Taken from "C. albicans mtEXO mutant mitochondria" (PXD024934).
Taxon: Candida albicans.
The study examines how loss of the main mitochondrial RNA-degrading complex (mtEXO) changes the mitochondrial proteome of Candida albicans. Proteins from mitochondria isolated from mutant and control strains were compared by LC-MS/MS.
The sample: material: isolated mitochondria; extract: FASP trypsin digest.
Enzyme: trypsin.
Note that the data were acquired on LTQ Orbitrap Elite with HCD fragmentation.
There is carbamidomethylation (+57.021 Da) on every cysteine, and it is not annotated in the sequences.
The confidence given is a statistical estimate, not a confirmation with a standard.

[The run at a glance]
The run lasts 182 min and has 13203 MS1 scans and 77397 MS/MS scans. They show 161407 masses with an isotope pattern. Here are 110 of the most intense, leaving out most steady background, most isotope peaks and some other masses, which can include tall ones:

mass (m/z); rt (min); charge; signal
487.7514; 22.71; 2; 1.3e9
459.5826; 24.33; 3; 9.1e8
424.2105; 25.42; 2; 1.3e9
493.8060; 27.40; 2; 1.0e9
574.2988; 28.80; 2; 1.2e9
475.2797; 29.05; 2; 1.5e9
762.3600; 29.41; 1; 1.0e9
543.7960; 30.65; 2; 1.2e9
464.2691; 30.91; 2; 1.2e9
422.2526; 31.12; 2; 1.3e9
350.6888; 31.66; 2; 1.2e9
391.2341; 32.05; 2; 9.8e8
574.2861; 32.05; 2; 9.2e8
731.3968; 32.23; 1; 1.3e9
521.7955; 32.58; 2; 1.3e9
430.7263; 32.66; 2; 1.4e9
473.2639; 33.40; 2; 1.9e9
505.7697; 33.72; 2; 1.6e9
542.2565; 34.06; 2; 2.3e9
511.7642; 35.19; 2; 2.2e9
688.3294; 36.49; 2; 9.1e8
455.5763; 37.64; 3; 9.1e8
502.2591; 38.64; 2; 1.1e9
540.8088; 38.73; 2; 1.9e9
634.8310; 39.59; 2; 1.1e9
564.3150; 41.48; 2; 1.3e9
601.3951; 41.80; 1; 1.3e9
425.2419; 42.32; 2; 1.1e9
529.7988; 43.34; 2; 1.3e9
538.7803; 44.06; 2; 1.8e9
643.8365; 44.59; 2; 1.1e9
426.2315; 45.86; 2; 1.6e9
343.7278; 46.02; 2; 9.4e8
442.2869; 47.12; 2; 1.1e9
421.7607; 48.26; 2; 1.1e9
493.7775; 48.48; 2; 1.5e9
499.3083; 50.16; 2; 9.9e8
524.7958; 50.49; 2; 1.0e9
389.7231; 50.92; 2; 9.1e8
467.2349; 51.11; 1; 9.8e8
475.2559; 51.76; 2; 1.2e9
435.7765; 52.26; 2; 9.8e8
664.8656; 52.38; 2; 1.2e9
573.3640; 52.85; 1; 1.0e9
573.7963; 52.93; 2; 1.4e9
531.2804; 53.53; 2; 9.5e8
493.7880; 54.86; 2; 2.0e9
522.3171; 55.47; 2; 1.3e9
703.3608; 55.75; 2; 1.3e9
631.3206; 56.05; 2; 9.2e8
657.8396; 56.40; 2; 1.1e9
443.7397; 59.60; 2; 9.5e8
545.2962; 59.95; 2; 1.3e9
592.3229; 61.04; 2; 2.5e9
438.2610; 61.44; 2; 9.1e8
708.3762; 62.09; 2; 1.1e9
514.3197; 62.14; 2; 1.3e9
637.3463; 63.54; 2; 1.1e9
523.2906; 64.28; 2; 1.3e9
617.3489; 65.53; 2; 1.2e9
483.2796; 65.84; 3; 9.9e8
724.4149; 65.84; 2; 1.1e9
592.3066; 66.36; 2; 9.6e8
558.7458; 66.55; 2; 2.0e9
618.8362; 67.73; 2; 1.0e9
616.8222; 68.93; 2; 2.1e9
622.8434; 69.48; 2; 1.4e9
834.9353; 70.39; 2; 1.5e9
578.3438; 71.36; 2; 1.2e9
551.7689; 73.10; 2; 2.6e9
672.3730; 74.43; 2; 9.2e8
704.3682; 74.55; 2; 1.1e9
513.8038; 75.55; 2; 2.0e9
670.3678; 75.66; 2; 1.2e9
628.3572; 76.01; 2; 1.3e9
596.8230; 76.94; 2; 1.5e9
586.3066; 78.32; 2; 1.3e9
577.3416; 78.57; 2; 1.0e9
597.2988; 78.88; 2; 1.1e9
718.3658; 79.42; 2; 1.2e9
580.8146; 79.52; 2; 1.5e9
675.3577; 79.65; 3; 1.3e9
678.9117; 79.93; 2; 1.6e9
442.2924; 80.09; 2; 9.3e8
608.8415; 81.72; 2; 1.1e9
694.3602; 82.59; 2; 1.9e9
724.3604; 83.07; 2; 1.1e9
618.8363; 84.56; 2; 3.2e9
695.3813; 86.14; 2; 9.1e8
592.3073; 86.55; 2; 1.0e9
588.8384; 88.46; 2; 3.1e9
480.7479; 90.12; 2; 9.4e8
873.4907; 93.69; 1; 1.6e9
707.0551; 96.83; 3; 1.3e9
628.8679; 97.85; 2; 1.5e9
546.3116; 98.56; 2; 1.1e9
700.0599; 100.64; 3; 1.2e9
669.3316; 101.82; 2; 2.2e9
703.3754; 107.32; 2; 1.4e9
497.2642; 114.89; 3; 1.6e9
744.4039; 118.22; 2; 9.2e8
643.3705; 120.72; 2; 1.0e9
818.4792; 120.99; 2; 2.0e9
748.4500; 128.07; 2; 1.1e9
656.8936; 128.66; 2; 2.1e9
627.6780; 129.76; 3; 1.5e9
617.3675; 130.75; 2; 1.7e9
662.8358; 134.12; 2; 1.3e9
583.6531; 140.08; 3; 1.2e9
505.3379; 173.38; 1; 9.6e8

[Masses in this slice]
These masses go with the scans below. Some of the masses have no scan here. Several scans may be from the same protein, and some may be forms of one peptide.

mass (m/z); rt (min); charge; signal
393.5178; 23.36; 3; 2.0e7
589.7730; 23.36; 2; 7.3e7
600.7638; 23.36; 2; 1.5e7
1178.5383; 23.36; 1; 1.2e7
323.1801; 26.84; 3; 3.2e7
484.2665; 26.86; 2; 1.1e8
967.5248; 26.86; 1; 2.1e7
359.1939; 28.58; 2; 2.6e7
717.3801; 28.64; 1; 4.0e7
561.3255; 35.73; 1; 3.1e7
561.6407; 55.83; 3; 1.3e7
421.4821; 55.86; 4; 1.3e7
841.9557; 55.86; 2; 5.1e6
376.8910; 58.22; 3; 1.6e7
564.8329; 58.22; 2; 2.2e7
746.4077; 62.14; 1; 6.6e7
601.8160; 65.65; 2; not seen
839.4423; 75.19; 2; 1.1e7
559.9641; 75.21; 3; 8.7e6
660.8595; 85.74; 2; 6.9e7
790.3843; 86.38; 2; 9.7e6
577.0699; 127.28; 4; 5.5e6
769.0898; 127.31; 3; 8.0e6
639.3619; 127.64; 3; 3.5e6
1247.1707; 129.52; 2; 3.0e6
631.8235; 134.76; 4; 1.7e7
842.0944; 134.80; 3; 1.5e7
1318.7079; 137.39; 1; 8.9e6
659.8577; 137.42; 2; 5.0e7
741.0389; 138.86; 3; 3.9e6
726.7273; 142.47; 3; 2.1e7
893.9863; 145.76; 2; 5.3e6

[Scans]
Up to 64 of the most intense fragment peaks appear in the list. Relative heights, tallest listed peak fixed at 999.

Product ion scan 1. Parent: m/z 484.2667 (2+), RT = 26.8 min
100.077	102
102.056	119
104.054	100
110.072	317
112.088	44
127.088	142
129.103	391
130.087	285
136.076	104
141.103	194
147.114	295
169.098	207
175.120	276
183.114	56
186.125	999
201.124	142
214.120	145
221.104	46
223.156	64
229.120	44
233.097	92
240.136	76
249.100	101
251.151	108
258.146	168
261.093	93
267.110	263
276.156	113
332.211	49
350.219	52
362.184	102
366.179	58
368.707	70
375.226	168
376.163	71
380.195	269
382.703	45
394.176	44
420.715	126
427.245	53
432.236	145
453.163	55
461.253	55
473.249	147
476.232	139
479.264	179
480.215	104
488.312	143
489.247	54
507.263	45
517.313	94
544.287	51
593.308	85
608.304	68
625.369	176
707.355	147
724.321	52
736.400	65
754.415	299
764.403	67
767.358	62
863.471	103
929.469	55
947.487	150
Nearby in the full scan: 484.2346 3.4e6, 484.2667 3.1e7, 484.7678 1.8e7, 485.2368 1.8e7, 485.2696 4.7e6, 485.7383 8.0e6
Best candidate: NVEHLVEK
Confidence: high
Source protein: Phosphoglycerate kinase (PGK1, P46273)
Annotated peaks:
147.114 y1+
276.156 y2+
375.226 y3+
488.312 y4+
625.369 y5+
754.415 y6+
427.245 y7++
214.120 b2+
593.308 b5+
129.103 y1-H2O+
130.087 y1-NH3+
258.146 y2-H2O+
736.400 y6-H2O+
368.707 y6-H2O++
186.125 a2+
350.219 int(HLV)
362.184 int(EHL-H2O)
366.179 int(VEH)
380.195 int(EHL)
479.264 int(VEHL)
102.056 imm E
110.072 imm H

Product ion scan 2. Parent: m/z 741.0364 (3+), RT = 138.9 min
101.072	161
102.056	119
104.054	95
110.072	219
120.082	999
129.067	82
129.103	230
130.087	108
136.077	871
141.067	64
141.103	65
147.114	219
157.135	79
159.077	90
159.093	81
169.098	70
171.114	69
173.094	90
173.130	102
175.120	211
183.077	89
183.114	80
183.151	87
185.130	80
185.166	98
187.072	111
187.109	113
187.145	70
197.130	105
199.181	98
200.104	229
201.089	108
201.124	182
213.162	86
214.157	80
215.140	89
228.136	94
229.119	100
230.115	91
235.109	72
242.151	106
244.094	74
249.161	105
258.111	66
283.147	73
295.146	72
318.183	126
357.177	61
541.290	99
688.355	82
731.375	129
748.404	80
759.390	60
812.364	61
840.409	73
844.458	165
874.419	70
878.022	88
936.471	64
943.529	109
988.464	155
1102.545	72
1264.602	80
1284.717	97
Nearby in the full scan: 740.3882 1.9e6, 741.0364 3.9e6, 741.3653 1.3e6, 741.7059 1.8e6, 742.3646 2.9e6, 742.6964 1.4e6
Best candidate: QELTSLADVYINDAFGTAHR
Confidence: fairly high
Source protein: Phosphoglycerate kinase (PGK1, P46273)
Annotated peaks:
175.120 y1+
541.290 y5+
688.355 y6+
759.390 y7+
874.419 y8+
988.464 y9+
1264.602 y11+
258.111 b2+
295.146 y2-NH3+
840.409 b8-H2O+
1102.545 b10-H2O+
101.072 a1+
230.115 a2+
141.067 int(GT-H2O)
157.135 int(LA-CO)
159.077 int(GT)
173.094 int(TA)
173.130 int(SL-CO)
183.114 int(SL-H2O)
185.130 int(LA)
187.072 int(AD)
187.145 int(LT-CO)
197.130 int(LT-H2O)
201.124 int(SL)
215.140 int(LT)
228.136 int(IN)
102.056 imm E
110.072 imm H
120.082 imm F
136.077 imm Y

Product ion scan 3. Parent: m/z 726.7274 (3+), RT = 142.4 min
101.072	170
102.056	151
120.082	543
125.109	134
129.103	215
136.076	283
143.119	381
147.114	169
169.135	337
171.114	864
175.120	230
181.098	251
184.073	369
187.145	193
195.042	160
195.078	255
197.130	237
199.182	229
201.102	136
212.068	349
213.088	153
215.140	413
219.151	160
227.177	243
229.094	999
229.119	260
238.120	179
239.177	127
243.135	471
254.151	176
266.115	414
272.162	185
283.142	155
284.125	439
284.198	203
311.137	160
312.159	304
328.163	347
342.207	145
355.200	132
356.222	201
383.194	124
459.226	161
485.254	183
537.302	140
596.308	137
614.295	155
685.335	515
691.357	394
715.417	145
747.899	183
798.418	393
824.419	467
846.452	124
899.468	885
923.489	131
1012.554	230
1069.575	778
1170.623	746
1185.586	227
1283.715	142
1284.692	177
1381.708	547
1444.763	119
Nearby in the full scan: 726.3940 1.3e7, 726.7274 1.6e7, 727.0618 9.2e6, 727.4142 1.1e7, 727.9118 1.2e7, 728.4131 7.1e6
Best candidate: NNVELILPVDFVTADKFDK at M+1
Confidence: high
Source protein: Phosphoglycerate kinase (PGK1, P46273)
Annotated peaks:
147.114 y1+
537.302 y4+
824.419 y7+
923.489 y8+
1185.586 y10+
1381.708 y12+
691.357 y12++
747.899 y13++
229.094 b2+
328.163 b3+
129.103 y1-H2O+
212.068 b2-NH3+
311.137 b3-NH3+
201.102 a2+
254.151 int(VTA-H2O)
272.162 int(VTA)
312.159 int(PVD)
342.207 int(VEL)
356.222 int(ELI)
459.226 int(PVDF)
102.056 imm E
120.082 imm F

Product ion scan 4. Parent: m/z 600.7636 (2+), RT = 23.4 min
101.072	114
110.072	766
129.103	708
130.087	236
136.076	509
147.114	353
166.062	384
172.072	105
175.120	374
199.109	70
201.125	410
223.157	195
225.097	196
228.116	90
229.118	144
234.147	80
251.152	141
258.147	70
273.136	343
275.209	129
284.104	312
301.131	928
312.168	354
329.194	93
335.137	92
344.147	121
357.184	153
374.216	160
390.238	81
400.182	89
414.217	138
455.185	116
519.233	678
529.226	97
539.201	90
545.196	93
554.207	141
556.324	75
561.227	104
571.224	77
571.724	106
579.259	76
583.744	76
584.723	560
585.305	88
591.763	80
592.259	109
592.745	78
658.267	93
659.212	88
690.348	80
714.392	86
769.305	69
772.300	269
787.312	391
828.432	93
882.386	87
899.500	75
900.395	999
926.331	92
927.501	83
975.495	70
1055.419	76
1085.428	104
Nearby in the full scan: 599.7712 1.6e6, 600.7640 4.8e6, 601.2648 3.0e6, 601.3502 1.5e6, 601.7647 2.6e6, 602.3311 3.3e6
Best candidate: YHIEEEGSSK with a sodium ion in place of a proton (+21.982 Da) (unlocalised)
Confidence: fairly high
Source protein: Phosphoglycerate kinase (PGK1, P46273)
Annotated peaks:
147.114 y1+
234.147 y2+
529.226 y5+
658.267 y6+
787.312 y7+
900.395 y8+
519.233 y9++
301.131 b2+
414.217 b3+
129.103 y1-H2O+
130.087 y1-NH3+
769.305 y7-H2O+
882.386 y8-H2O+
273.136 a2+
591.763 parent-H2O++
223.157 int(HI-CO)
251.152 int(HI)
110.072 imm H
136.076 imm Y
592.259 parent-H2O++ M+1

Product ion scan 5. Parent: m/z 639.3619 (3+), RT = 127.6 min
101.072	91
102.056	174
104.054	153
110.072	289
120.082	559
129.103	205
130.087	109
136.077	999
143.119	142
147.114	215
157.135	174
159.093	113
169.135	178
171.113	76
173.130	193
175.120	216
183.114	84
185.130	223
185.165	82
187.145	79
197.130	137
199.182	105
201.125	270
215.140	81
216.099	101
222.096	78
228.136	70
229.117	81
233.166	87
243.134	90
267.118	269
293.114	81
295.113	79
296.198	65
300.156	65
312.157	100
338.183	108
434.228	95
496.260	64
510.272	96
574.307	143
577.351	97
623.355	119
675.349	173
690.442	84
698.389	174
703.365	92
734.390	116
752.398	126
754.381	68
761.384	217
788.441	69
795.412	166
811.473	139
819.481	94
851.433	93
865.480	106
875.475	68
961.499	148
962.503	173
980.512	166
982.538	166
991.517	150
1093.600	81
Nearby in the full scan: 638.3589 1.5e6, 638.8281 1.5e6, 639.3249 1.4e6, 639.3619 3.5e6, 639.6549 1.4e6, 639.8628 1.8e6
Best candidate: KNNVELILPVDFVTADK at M+1
Confidence: medium
Source protein: Phosphoglycerate kinase (PGK1, P46273), if the peptide is right
Annotated peaks:
147.114 y1+
434.228 y4+
991.517 y9+
496.260 y9++
698.389 b6+
811.473 b7+
129.103 y1-H2O+
130.087 y1-NH3+
102.056 imm E
120.082 imm F

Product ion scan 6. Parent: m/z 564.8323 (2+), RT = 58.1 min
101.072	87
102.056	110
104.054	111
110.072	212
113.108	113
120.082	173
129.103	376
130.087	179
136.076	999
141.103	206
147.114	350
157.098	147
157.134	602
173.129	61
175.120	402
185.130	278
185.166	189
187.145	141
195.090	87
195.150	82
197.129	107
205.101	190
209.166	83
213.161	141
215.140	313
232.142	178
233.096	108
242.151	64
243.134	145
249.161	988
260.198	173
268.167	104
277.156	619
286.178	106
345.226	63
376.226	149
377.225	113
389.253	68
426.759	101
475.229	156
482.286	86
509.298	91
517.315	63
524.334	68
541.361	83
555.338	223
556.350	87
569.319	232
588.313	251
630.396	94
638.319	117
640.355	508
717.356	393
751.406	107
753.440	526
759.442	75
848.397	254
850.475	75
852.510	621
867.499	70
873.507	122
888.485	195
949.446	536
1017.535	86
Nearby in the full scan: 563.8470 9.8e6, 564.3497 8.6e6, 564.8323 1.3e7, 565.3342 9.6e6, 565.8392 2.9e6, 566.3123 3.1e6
Best candidate: YIVLASHLGR
Confidence: high
Source protein: Phosphoglycerate kinase (PGK1, P46273)
Annotated peaks:
175.120 y1+
232.142 y2+
345.226 y3+
482.286 y4+
569.319 y5+
640.355 y6+
753.440 y7+
377.225 y7++
852.510 y8+
426.759 y8++
277.156 b2+
376.226 b3+
249.161 a2+
157.134 int(LA-CO)
185.130 int(LA)
185.166 int(IV-CO)
213.161 int(IV)
110.072 imm H
136.076 imm Y

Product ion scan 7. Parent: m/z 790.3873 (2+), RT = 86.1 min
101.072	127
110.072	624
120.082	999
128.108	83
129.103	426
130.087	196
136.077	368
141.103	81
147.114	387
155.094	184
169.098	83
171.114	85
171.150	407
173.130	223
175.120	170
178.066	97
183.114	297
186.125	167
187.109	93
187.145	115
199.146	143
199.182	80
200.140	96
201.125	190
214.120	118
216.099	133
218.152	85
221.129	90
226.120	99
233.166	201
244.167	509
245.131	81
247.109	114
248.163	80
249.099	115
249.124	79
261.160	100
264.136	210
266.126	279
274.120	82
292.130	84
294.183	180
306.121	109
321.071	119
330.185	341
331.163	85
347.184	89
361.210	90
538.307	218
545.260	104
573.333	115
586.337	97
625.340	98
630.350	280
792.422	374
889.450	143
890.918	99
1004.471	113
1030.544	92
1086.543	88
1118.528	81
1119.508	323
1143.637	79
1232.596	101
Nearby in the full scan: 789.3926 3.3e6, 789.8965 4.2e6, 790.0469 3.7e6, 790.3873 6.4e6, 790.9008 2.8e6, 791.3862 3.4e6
Best candidate: VTFLN[Deamidated]DCVGPEVTK
Confidence: high
Source protein: Phosphoglycerate kinase (PGK1, P46273)
Annotated peaks:
147.114 y1+
248.163 y2+
573.333 y5+
630.350 y6+
889.450 y8+
1004.471 y9+
1119.508 y10+
1232.596 y11+
201.125 b2+
129.103 y1-H2O+
130.087 y1-NH3+
183.114 b2-H2O+
330.185 b3-H2O+
173.130 a2+
120.082 imm F

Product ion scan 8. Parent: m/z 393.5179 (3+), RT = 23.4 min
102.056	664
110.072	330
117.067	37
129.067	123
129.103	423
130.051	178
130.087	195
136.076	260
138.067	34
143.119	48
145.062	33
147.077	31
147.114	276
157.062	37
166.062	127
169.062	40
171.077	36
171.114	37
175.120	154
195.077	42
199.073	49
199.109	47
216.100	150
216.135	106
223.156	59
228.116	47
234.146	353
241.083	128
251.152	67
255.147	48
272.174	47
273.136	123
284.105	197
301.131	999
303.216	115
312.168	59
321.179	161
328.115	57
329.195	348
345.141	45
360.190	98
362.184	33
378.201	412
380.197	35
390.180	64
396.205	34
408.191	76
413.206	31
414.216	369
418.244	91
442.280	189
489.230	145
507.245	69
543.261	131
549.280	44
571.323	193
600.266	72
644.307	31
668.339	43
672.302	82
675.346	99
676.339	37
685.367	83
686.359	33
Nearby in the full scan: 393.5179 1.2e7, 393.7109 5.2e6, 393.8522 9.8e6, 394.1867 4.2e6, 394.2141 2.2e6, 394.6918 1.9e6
Compared with scan 4, the neutral mass is about 21.98 Da lighter. The peaks in common include scan 4's b2+, b3+, y1+ and y2+. Moved by the same mass: scan 4's y5+ to 507.245.
Best candidate: YHIEEEGSSK
Confidence: high
Source protein: Phosphoglycerate kinase (PGK1, P46273)
Annotated peaks:
147.114 y1+
234.146 y2+
321.179 y3+
378.201 y4+
507.245 y5+
301.131 b2+
414.216 b3+
543.261 b4+
672.302 b5+
129.103 y1-H2O+
130.087 y1-NH3+
216.135 y2-H2O+
360.190 y4-H2O+
489.230 y5-H2O+
396.205 b3-H2O+
273.136 a2+
644.307 a5+
117.067 int(GS-CO)
145.062 int(GS)
223.156 int(HI-CO)
251.152 int(HI)
362.184 int(HIE-H2O)
380.197 int(HIE)
102.056 imm E
110.072 imm H
136.076 imm Y

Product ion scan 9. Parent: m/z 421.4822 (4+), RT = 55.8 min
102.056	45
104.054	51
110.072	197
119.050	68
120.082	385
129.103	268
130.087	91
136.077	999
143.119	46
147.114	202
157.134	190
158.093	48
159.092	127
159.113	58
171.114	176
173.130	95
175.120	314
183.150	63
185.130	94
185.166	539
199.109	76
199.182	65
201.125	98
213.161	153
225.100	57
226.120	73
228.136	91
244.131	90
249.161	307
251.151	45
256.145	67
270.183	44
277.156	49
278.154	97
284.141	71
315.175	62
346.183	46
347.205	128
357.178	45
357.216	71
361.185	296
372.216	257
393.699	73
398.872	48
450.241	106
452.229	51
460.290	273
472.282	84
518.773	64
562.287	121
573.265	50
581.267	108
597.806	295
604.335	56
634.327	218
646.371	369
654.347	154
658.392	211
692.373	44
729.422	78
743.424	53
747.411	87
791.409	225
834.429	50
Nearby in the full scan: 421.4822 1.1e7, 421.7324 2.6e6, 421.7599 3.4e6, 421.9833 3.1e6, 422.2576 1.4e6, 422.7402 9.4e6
Compared with scan 6, this peptide measures about 554.25 Da heavier. The peaks in common include scan 6's b2+ and y1+. Moved by the same mass, divided by the ion's charge: scan 6's y7++ to 654.347 (y12++ here).
Best candidate: YIVLASHLGRPN[Deamidated]GER
Confidence: high
Source protein: Phosphoglycerate kinase (PGK1, P46273)
Annotated peaks:
175.120 y1+
361.185 y3+
573.265 y5+
393.699 y7++
450.241 y8++
518.773 y9++
346.183 y9+++
562.287 y10++
597.806 y11++
398.872 y11+++
654.347 y12++
277.156 b2+
158.093 y1-NH3+
249.161 a2+
102.056 imm E
110.072 imm H
136.077 imm Y

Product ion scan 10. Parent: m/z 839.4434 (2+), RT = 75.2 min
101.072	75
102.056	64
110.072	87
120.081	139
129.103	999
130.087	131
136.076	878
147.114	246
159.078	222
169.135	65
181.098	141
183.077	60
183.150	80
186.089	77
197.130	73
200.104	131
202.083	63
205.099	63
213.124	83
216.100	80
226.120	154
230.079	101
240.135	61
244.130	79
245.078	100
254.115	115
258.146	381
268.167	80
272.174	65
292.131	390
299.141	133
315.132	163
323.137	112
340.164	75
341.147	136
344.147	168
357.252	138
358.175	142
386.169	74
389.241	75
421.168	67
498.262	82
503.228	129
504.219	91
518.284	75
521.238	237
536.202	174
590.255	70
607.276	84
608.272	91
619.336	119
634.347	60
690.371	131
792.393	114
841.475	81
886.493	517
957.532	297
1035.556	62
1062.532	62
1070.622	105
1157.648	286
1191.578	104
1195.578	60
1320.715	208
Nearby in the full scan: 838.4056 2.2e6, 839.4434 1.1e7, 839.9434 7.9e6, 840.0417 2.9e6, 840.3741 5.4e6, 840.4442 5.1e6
Best candidate: NDKYSLAPVATELEK
Confidence: high
Source protein: Phosphoglycerate kinase (PGK1, P46273)
Annotated peaks:
147.114 y1+
389.241 y3+
518.284 y4+
619.336 y5+
690.371 y6+
886.493 y8+
957.532 y9+
1070.622 y10+
1157.648 y11+
1320.715 y12+
230.079 b2+
358.175 b3+
521.238 b4+
608.272 b5+
792.393 b7+
129.103 y1-H2O+
130.087 y1-NH3+
258.146 y2-H2O+
340.164 b3-H2O+
341.147 b3-NH3+
503.228 b4-H2O+
590.255 b5-H2O+
202.083 a2+
169.135 int(PV-CO)
197.130 int(PV)
244.130 int(DK)
268.167 int(APV)
498.262 int(PVATE)
102.056 imm E
136.076 imm Y

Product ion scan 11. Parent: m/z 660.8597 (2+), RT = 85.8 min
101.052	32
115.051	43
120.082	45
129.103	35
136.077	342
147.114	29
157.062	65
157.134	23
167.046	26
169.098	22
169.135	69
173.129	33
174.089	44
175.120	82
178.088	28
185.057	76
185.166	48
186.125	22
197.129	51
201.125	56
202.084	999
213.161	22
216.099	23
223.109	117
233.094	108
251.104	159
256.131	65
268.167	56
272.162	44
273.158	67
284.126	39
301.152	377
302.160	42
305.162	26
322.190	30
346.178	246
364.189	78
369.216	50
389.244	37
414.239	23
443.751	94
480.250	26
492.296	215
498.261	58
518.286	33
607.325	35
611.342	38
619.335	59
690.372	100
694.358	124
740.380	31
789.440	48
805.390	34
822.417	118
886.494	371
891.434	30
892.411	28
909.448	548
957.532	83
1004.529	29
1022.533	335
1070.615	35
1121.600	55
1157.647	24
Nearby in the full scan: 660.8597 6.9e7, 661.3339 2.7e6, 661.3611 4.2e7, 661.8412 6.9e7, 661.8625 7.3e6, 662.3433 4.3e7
Relative to scan 10, this peptide measures about 357.17 Da lighter. The peaks in common include that scan's y3+, y4+, y5+, y6+, y8+, y9+, y10+ and y11+. Shifted by that mass: that scan's b5+ to 251.104 (b2+ here).
Best candidate: YSLAPVATELEK
Confidence: high
Source protein: Phosphoglycerate kinase (PGK1, P46273)
Annotated peaks:
147.114 y1+
389.244 y3+
518.286 y4+
619.335 y5+
690.372 y6+
789.440 y7+
886.494 y8+
443.751 y8++
957.532 y9+
1070.615 y10+
1157.647 y11+
251.104 b2+
364.189 b3+
129.103 y1-H2O+
233.094 b2-H2O+
346.178 b3-H2O+
223.109 a2+
268.167 int(APV)
272.162 int(SLA)
369.216 int(SLAP)
498.261 int(PVATE)
611.342 int(PVATEL)
136.077 imm Y

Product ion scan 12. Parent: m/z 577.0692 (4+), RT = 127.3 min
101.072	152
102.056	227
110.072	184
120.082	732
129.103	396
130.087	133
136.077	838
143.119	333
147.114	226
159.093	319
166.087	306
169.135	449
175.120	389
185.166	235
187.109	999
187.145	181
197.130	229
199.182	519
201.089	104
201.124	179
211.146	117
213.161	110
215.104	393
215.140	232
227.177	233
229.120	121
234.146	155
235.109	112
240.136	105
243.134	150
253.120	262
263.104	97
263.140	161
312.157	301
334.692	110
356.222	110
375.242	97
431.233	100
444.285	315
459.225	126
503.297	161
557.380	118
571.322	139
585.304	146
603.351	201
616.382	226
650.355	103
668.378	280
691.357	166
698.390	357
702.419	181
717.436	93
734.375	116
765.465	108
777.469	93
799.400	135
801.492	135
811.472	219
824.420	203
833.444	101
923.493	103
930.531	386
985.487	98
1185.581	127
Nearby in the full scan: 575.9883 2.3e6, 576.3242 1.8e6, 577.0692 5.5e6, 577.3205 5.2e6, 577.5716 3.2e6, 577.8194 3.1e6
Best candidate: KNNVELILPVDFVTADKFDK
Confidence: fairly high
Source protein: Phosphoglycerate kinase (PGK1, P46273)
Annotated peaks:
147.114 y1+
824.420 y7+
923.493 y8+
1185.581 y10+
691.357 y12++
650.355 y17+++
585.304 b5+
698.390 b6+
811.472 b7+
129.103 y1-H2O+
130.087 y1-NH3+
102.056 imm E
120.082 imm F

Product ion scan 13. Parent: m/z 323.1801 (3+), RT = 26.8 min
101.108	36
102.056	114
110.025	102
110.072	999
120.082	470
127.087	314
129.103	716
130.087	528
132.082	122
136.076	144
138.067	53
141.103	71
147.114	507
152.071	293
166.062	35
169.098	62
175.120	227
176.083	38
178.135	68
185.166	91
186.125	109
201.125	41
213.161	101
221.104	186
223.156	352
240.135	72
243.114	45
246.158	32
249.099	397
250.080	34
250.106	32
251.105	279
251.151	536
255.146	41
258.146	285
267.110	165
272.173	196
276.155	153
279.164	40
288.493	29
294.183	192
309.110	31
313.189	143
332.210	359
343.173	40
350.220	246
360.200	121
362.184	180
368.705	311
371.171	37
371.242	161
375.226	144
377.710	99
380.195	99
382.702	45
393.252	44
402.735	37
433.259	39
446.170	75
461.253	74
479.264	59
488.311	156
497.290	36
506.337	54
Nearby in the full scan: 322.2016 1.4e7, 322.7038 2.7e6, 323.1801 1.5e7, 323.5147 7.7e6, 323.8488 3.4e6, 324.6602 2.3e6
The same neutral mass as scan 1, in a different charge state and at about the same time. Shared peaks include scan 1's y1+, y2+, y3+ and y4+.
Best candidate: NVEHLVEK
Confidence: high
Source protein: Phosphoglycerate kinase (PGK1, P46273)
Annotated peaks:
147.114 y1+
276.155 y2+
375.226 y3+
488.311 y4+
313.189 y5++
377.710 y6++
129.103 y1-H2O+
130.087 y1-NH3+
258.146 y2-H2O+
368.705 y6-H2O++
186.125 a2+
350.220 int(HLV)
362.184 int(EHL-H2O)
380.195 int(EHL)
479.264 int(VEHL)
101.108 imm K
102.056 imm E
110.072 imm H

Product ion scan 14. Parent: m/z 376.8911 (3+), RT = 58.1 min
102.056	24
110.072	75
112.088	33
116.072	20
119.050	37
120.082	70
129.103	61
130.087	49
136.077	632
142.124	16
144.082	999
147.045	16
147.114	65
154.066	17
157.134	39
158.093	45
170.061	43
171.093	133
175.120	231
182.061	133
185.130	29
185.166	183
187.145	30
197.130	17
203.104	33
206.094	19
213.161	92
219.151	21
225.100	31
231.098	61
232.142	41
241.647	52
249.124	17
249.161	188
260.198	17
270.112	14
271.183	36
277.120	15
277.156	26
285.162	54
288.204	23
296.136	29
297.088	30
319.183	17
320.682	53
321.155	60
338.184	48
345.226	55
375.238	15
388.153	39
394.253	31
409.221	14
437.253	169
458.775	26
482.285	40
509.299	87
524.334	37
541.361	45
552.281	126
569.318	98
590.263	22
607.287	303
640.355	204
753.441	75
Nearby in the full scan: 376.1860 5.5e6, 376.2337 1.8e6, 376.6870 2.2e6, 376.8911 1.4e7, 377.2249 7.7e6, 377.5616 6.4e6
The same neutral mass as scan 6, in a different charge state and at about the same time. The peaks in common include scan 6's b2+, y1+, y2+, y3+, y4+, y5+, y6+ and y7+.
Best candidate: YIVLASHLGR
Confidence: high
Source protein: Phosphoglycerate kinase (PGK1, P46273)
Annotated peaks:
175.120 y1+
232.142 y2+
345.226 y3+
482.285 y4+
241.647 y4++
569.318 y5+
285.162 y5++
640.355 y6+
320.682 y6++
753.441 y7+
277.156 b2+
158.093 y1-NH3+
249.161 a2+
296.136 int(ASH)
338.184 int(SHL)
409.221 int(LASH)
110.072 imm H
112.088 imm R-NH3
136.077 imm Y

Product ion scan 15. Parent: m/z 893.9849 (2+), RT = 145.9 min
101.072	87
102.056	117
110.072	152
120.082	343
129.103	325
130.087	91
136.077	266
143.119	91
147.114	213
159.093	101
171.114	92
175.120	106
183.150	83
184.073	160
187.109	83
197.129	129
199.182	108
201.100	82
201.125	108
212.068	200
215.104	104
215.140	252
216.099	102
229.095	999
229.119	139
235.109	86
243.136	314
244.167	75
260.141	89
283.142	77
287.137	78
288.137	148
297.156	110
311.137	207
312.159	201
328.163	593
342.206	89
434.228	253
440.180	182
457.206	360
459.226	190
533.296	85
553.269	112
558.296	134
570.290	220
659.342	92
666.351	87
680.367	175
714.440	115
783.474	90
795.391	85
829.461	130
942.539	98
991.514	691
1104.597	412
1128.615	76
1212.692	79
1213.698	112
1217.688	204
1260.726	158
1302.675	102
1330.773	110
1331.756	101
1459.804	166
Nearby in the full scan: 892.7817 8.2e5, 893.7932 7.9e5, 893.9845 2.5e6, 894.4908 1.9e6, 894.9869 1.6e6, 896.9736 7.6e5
Best candidate: NNVELILPVDFVTADK
Confidence: high
Source protein: Phosphoglycerate kinase (PGK1, P46273)
Annotated peaks:
147.114 y1+
434.228 y4+
533.296 y5+
680.367 y6+
795.391 y7+
991.514 y9+
1104.597 y10+
1217.688 y11+
1330.773 y12+
1459.804 y13+
229.095 b2+
328.163 b3+
457.206 b4+
570.290 b5+
129.103 y1-H2O+
130.087 y1-NH3+
212.068 b2-NH3+
311.137 b3-NH3+
440.180 b4-NH3+
553.269 b5-NH3+
666.351 b6-NH3+
201.100 a2+
187.109 int(VD-CO)
197.129 int(PV)
201.125 int(VT)
215.104 int(VD)
215.140 int(EL-CO)
229.119 int(VE)
243.136 int(EL)
312.159 int(PVD)
342.206 int(VEL)
459.226 int(PVDF)
558.296 int(PVDFV)
659.342 int(PVDFVT)
102.056 imm E
120.082 imm F

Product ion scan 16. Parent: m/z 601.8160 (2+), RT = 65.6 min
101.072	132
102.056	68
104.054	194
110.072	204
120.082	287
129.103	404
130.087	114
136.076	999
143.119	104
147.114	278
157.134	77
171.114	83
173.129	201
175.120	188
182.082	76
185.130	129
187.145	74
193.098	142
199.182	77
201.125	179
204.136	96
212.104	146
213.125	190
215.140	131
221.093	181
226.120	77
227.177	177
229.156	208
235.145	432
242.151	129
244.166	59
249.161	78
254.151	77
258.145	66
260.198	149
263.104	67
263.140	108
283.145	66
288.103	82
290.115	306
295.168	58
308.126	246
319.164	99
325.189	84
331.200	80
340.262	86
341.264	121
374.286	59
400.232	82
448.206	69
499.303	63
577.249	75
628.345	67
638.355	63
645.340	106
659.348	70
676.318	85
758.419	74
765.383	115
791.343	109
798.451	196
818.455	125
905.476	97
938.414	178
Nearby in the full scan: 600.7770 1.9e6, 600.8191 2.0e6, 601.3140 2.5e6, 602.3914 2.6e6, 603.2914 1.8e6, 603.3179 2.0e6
Best candidate: SSMVGLEVPQR
Confidence: fairly high
Source protein: Phosphoglycerate kinase (PGK1, P46273)
Annotated peaks:
175.120 y1+
400.232 y3+
499.303 y4+
628.345 y5+
798.451 y7+
288.103 b3-H2O+
101.072 imm Q
102.056 imm E
104.054 imm M

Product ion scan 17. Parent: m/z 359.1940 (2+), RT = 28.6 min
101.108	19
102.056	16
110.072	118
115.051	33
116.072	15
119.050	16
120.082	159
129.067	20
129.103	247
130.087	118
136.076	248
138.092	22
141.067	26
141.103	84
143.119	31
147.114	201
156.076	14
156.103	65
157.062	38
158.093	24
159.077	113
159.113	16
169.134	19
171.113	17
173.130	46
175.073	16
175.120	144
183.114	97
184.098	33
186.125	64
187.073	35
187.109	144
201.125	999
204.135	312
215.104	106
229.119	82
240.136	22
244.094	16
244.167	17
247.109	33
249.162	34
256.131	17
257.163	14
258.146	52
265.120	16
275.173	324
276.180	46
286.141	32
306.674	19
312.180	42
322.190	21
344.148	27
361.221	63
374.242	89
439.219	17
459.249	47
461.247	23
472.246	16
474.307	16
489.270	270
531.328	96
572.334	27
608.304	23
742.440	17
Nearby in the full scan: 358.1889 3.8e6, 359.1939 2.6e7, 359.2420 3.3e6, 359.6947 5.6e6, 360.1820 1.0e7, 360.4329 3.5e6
Best candidate: DLDVAGK
Confidence: high
Source protein: Phosphoglycerate kinase (PGK1, P46273)
Annotated peaks:
147.114 y1+
204.135 y2+
275.173 y3+
374.242 y4+
489.270 y5+
229.119 b2+
344.148 b3+
129.103 y1-H2O+
130.087 y1-NH3+
186.125 y2-H2O+
187.109 y2-NH3+
257.163 y3-H2O+
258.146 y3-NH3+
472.246 y5-NH3+
201.125 a2+
129.067 int(AG)
143.119 int(VA-CO)
171.113 int(VA)
215.104 int(DV)
286.141 int(DVA)
101.108 imm K

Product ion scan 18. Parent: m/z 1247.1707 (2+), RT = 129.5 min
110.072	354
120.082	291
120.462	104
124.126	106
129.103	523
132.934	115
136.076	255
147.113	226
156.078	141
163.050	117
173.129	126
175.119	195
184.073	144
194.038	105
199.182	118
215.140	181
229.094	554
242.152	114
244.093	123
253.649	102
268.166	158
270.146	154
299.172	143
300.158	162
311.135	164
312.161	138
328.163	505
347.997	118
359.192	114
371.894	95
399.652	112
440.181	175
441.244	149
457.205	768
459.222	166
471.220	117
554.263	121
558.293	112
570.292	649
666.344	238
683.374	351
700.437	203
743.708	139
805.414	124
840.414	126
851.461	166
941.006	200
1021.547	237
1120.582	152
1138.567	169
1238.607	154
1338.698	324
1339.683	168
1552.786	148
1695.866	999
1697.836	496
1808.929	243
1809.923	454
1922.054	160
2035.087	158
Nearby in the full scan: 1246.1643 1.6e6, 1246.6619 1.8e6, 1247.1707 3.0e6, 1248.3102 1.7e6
Best candidate: NNVELILPVDFVTADKFDKDAK at M+2
Confidence: fairly high
Source protein: Phosphoglycerate kinase (PGK1, P46273)
Annotated peaks:
147.113 y1+
851.461 y7+
1138.567 y10+
1695.866 y15+
1808.929 y16+
1922.054 y17+
2035.087 y18+
229.094 b2+
328.163 b3+
457.205 b4+
570.292 b5+
683.374 b6+
129.103 y1-H2O+
558.293 y5-H2O+
1120.582 y10-H2O+
311.135 b3-NH3+
440.181 b4-NH3+
666.344 b6-NH3+
459.222 int(PVDF)
120.082 imm F
1809.923 y16+ M+1

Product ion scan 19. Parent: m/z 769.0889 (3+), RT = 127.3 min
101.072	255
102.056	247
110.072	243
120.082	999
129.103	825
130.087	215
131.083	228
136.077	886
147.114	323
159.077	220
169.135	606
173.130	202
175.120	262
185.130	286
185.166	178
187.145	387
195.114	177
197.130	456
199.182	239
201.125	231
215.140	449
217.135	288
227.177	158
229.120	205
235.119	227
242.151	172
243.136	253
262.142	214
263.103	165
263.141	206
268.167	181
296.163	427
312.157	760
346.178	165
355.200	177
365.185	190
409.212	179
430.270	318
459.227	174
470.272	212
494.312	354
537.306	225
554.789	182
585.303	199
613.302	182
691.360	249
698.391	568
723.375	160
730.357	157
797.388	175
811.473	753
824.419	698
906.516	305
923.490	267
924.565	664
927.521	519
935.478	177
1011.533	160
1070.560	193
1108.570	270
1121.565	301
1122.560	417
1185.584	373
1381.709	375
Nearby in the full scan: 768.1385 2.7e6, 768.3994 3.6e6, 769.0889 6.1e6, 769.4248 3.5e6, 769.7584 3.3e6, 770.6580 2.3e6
The same neutral mass as scan 12, in a different charge state and at about the same time. Recurring here: that scan's b5+, b6+, b7+, y1+, y7+, y8+, y10+ and y12++.
Best candidate: KNNVELILPVDFVTADKFDK
Confidence: high
Source protein: Phosphoglycerate kinase (PGK1, P46273)
Annotated peaks:
147.114 y1+
262.142 y2+
409.212 y3+
537.306 y4+
723.375 y6+
824.419 y7+
923.490 y8+
1070.560 y9+
1185.584 y10+
1381.709 y12+
691.360 y12++
585.303 b5+
698.391 b6+
811.473 b7+
924.565 b8+
129.103 y1-H2O+
130.087 y1-NH3+
312.157 int(PVD)
459.227 int(PVDF)
102.056 imm E
120.082 imm F

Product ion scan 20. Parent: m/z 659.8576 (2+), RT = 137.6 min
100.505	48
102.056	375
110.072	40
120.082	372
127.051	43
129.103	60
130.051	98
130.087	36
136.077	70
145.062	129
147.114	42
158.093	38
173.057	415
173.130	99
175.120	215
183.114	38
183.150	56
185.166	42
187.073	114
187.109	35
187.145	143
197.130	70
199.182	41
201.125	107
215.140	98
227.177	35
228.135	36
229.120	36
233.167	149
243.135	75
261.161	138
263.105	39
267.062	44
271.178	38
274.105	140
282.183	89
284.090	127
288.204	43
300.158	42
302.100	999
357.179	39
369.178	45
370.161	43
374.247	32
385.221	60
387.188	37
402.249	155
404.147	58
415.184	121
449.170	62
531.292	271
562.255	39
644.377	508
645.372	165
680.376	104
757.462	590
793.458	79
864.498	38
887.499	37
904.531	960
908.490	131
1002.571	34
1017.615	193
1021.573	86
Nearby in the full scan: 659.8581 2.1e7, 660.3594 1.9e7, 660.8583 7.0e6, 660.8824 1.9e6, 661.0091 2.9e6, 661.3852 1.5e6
Best candidate: DGEIFLLENLR
Confidence: high
Source protein: Phosphoglycerate kinase (PGK1, P46273)
Annotated peaks:
175.120 y1+
288.204 y2+
402.249 y3+
531.292 y4+
644.377 y5+
757.462 y6+
904.531 y7+
1017.615 y8+
173.057 b2+
302.100 b3+
415.184 b4+
562.255 b5+
158.093 y1-NH3+
271.178 y2-NH3+
385.221 y3-NH3+
887.499 y7-NH3+
284.090 b3-H2O+
145.062 a2+
274.105 a3+
387.188 a4+
187.073 int(GE)
199.182 int(LL-CO)
215.140 int(EI-CO)
227.177 int(LL)
228.135 int(NL)
233.167 int(IF-CO)
243.135 int(EI)
261.161 int(IF)
300.158 int(GEI)
357.179 int(LEN)
374.247 int(IFL)
102.056 imm E
120.082 imm F

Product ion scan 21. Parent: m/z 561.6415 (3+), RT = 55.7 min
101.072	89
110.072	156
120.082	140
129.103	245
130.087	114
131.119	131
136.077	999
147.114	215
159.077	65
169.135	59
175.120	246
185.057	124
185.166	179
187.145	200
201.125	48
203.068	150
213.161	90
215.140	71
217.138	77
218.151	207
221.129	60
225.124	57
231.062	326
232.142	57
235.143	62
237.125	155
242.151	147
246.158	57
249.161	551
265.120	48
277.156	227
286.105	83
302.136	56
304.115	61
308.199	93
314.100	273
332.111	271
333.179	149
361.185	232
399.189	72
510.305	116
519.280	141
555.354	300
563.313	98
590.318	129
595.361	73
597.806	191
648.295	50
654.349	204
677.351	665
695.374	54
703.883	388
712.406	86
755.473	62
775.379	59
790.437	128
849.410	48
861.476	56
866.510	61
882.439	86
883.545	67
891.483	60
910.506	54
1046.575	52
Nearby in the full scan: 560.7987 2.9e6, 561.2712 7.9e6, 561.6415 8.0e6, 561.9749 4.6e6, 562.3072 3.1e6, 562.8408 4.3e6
Same neutral mass as scan 9, at another charge and at about the same time. Shared peaks include that scan's b2+, y1+, y3+, y11++ and y12++.
Best candidate: YIVLASHLGRPN[Deamidated]GER
Confidence: medium
Source protein: Phosphoglycerate kinase (PGK1, P46273), if the peptide is right
Annotated peaks:
175.120 y1+
361.185 y3+
597.806 y11++
654.349 y12++
703.883 y13++
277.156 b2+
695.374 y13-NH3++
249.161 a2+
110.072 imm H
136.077 imm Y

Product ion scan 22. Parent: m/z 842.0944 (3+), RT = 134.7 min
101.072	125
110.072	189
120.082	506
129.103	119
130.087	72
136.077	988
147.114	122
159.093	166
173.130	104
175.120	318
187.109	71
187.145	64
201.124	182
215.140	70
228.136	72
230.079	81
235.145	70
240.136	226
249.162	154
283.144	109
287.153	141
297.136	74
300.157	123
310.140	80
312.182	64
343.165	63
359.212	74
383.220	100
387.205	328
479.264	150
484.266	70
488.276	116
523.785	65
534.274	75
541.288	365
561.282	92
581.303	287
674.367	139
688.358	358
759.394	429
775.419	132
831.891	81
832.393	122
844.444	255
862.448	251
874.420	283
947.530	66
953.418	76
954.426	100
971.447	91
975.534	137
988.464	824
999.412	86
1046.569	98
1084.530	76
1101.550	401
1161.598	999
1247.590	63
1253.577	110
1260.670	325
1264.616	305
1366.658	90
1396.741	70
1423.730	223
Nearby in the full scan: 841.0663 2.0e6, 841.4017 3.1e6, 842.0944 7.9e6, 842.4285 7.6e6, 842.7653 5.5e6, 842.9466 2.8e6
Relative to scan 2, the neutral mass is about 303.17 Da heavier. Shared peaks include scan 2's y1+, y5+, y6+, y7+, y8+, y9+ and y11+. Shifted by that mass: scan 2's b2+ to 561.282 (b4+ here).
Best candidate: FRQELTSLADVYINDAFGTAHR
Confidence: high
Source protein: Phosphoglycerate kinase (PGK1, P46273)
Annotated peaks:
175.120 y1+
312.182 y2+
383.220 y3+
484.266 y4+
541.288 y5+
688.358 y6+
759.394 y7+
874.420 y8+
988.464 y9+
1101.550 y10+
1264.616 y11+
561.282 b4+
674.367 b5+
775.419 b6+
862.448 b7+
975.534 b8+
1046.569 b9+
523.785 b9++
1161.598 b10+
581.303 b10++
1260.670 b11+
1423.730 b12+
971.447 y9-NH3+
1084.530 y10-NH3+
1247.590 y11-NH3+
287.153 b2-NH3+
844.444 b7-H2O+
479.264 b8-H2O++
173.130 int(SL-CO)
187.145 int(LT-CO)
201.124 int(SL)
215.140 int(LT)
228.136 int(IN)
230.079 int(ND)
300.157 int(LAD)
343.165 int(IND)
101.072 imm Q
110.072 imm H
120.082 imm F
136.077 imm Y

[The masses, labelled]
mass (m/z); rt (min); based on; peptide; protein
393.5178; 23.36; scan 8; YHIEEEGSSK; PGK1
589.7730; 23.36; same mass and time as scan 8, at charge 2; YHIEEEGSSK; PGK1
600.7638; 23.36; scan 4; YHIEEEGSSK and a sodium ion in place of a proton (+21.982 Da), position not fixed by the fragments; PGK1
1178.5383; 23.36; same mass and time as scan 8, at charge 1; YHIEEEGSSK; PGK1
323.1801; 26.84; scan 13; NVEHLVEK; PGK1
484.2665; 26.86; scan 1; NVEHLVEK; PGK1
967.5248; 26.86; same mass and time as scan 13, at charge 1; NVEHLVEK; PGK1
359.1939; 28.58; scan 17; DLDVAGK; PGK1
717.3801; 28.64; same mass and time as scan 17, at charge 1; DLDVAGK; PGK1
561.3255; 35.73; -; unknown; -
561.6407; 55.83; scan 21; YIVLASHLGRPN[Deamidated]GER (uncertain); PGK1, if the peptide is right
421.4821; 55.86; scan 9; YIVLASHLGRPN[Deamidated]GER; PGK1
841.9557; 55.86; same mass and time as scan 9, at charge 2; YIVLASHLGRPN[Deamidated]GER; PGK1
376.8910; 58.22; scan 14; YIVLASHLGR; PGK1
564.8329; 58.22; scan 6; YIVLASHLGR; PGK1
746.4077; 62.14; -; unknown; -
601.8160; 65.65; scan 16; SSMVGLEVPQR; PGK1
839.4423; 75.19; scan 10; NDKYSLAPVATELEK; PGK1
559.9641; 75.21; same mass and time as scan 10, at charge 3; NDKYSLAPVATELEK; PGK1
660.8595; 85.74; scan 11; YSLAPVATELEK; PGK1
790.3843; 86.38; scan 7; VTFLN[Deamidated]DCVGPEVTK; PGK1
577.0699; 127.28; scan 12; KNNVELILPVDFVTADKFDK; PGK1
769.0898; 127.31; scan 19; KNNVELILPVDFVTADKFDK; PGK1
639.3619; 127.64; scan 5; KNNVELILPVDFVTADK at M+1 (uncertain); PGK1, if the peptide is right
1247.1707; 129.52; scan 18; NNVELILPVDFVTADKFDKDAK at M+2; PGK1
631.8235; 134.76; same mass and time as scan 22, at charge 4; FRQELTSLADVYINDAFGTAHR; PGK1
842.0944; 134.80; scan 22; FRQELTSLADVYINDAFGTAHR; PGK1
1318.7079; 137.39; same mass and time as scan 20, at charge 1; DGEIFLLENLR; PGK1
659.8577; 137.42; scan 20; DGEIFLLENLR; PGK1
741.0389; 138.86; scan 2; QELTSLADVYINDAFGTAHR; PGK1
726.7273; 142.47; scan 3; NNVELILPVDFVTADKFDK at M+1; PGK1
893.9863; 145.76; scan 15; NNVELILPVDFVTADK; PGK1

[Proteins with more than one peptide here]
- Scans 1, 2, 3, 4, 6, 7, 8, 9, 10, 11, 12, 13, 14, 15, 16, 17, 18, 19, 20 and 22: 16 peptides of Phosphoglycerate kinase (PGK1, P46273). These scans cover residues 11-17, 57-86, 92-105, 112-132, 149-170, 173-183, 264-271 and 274-296 of its 417 residues. Scans 5 and 21 may belong here too.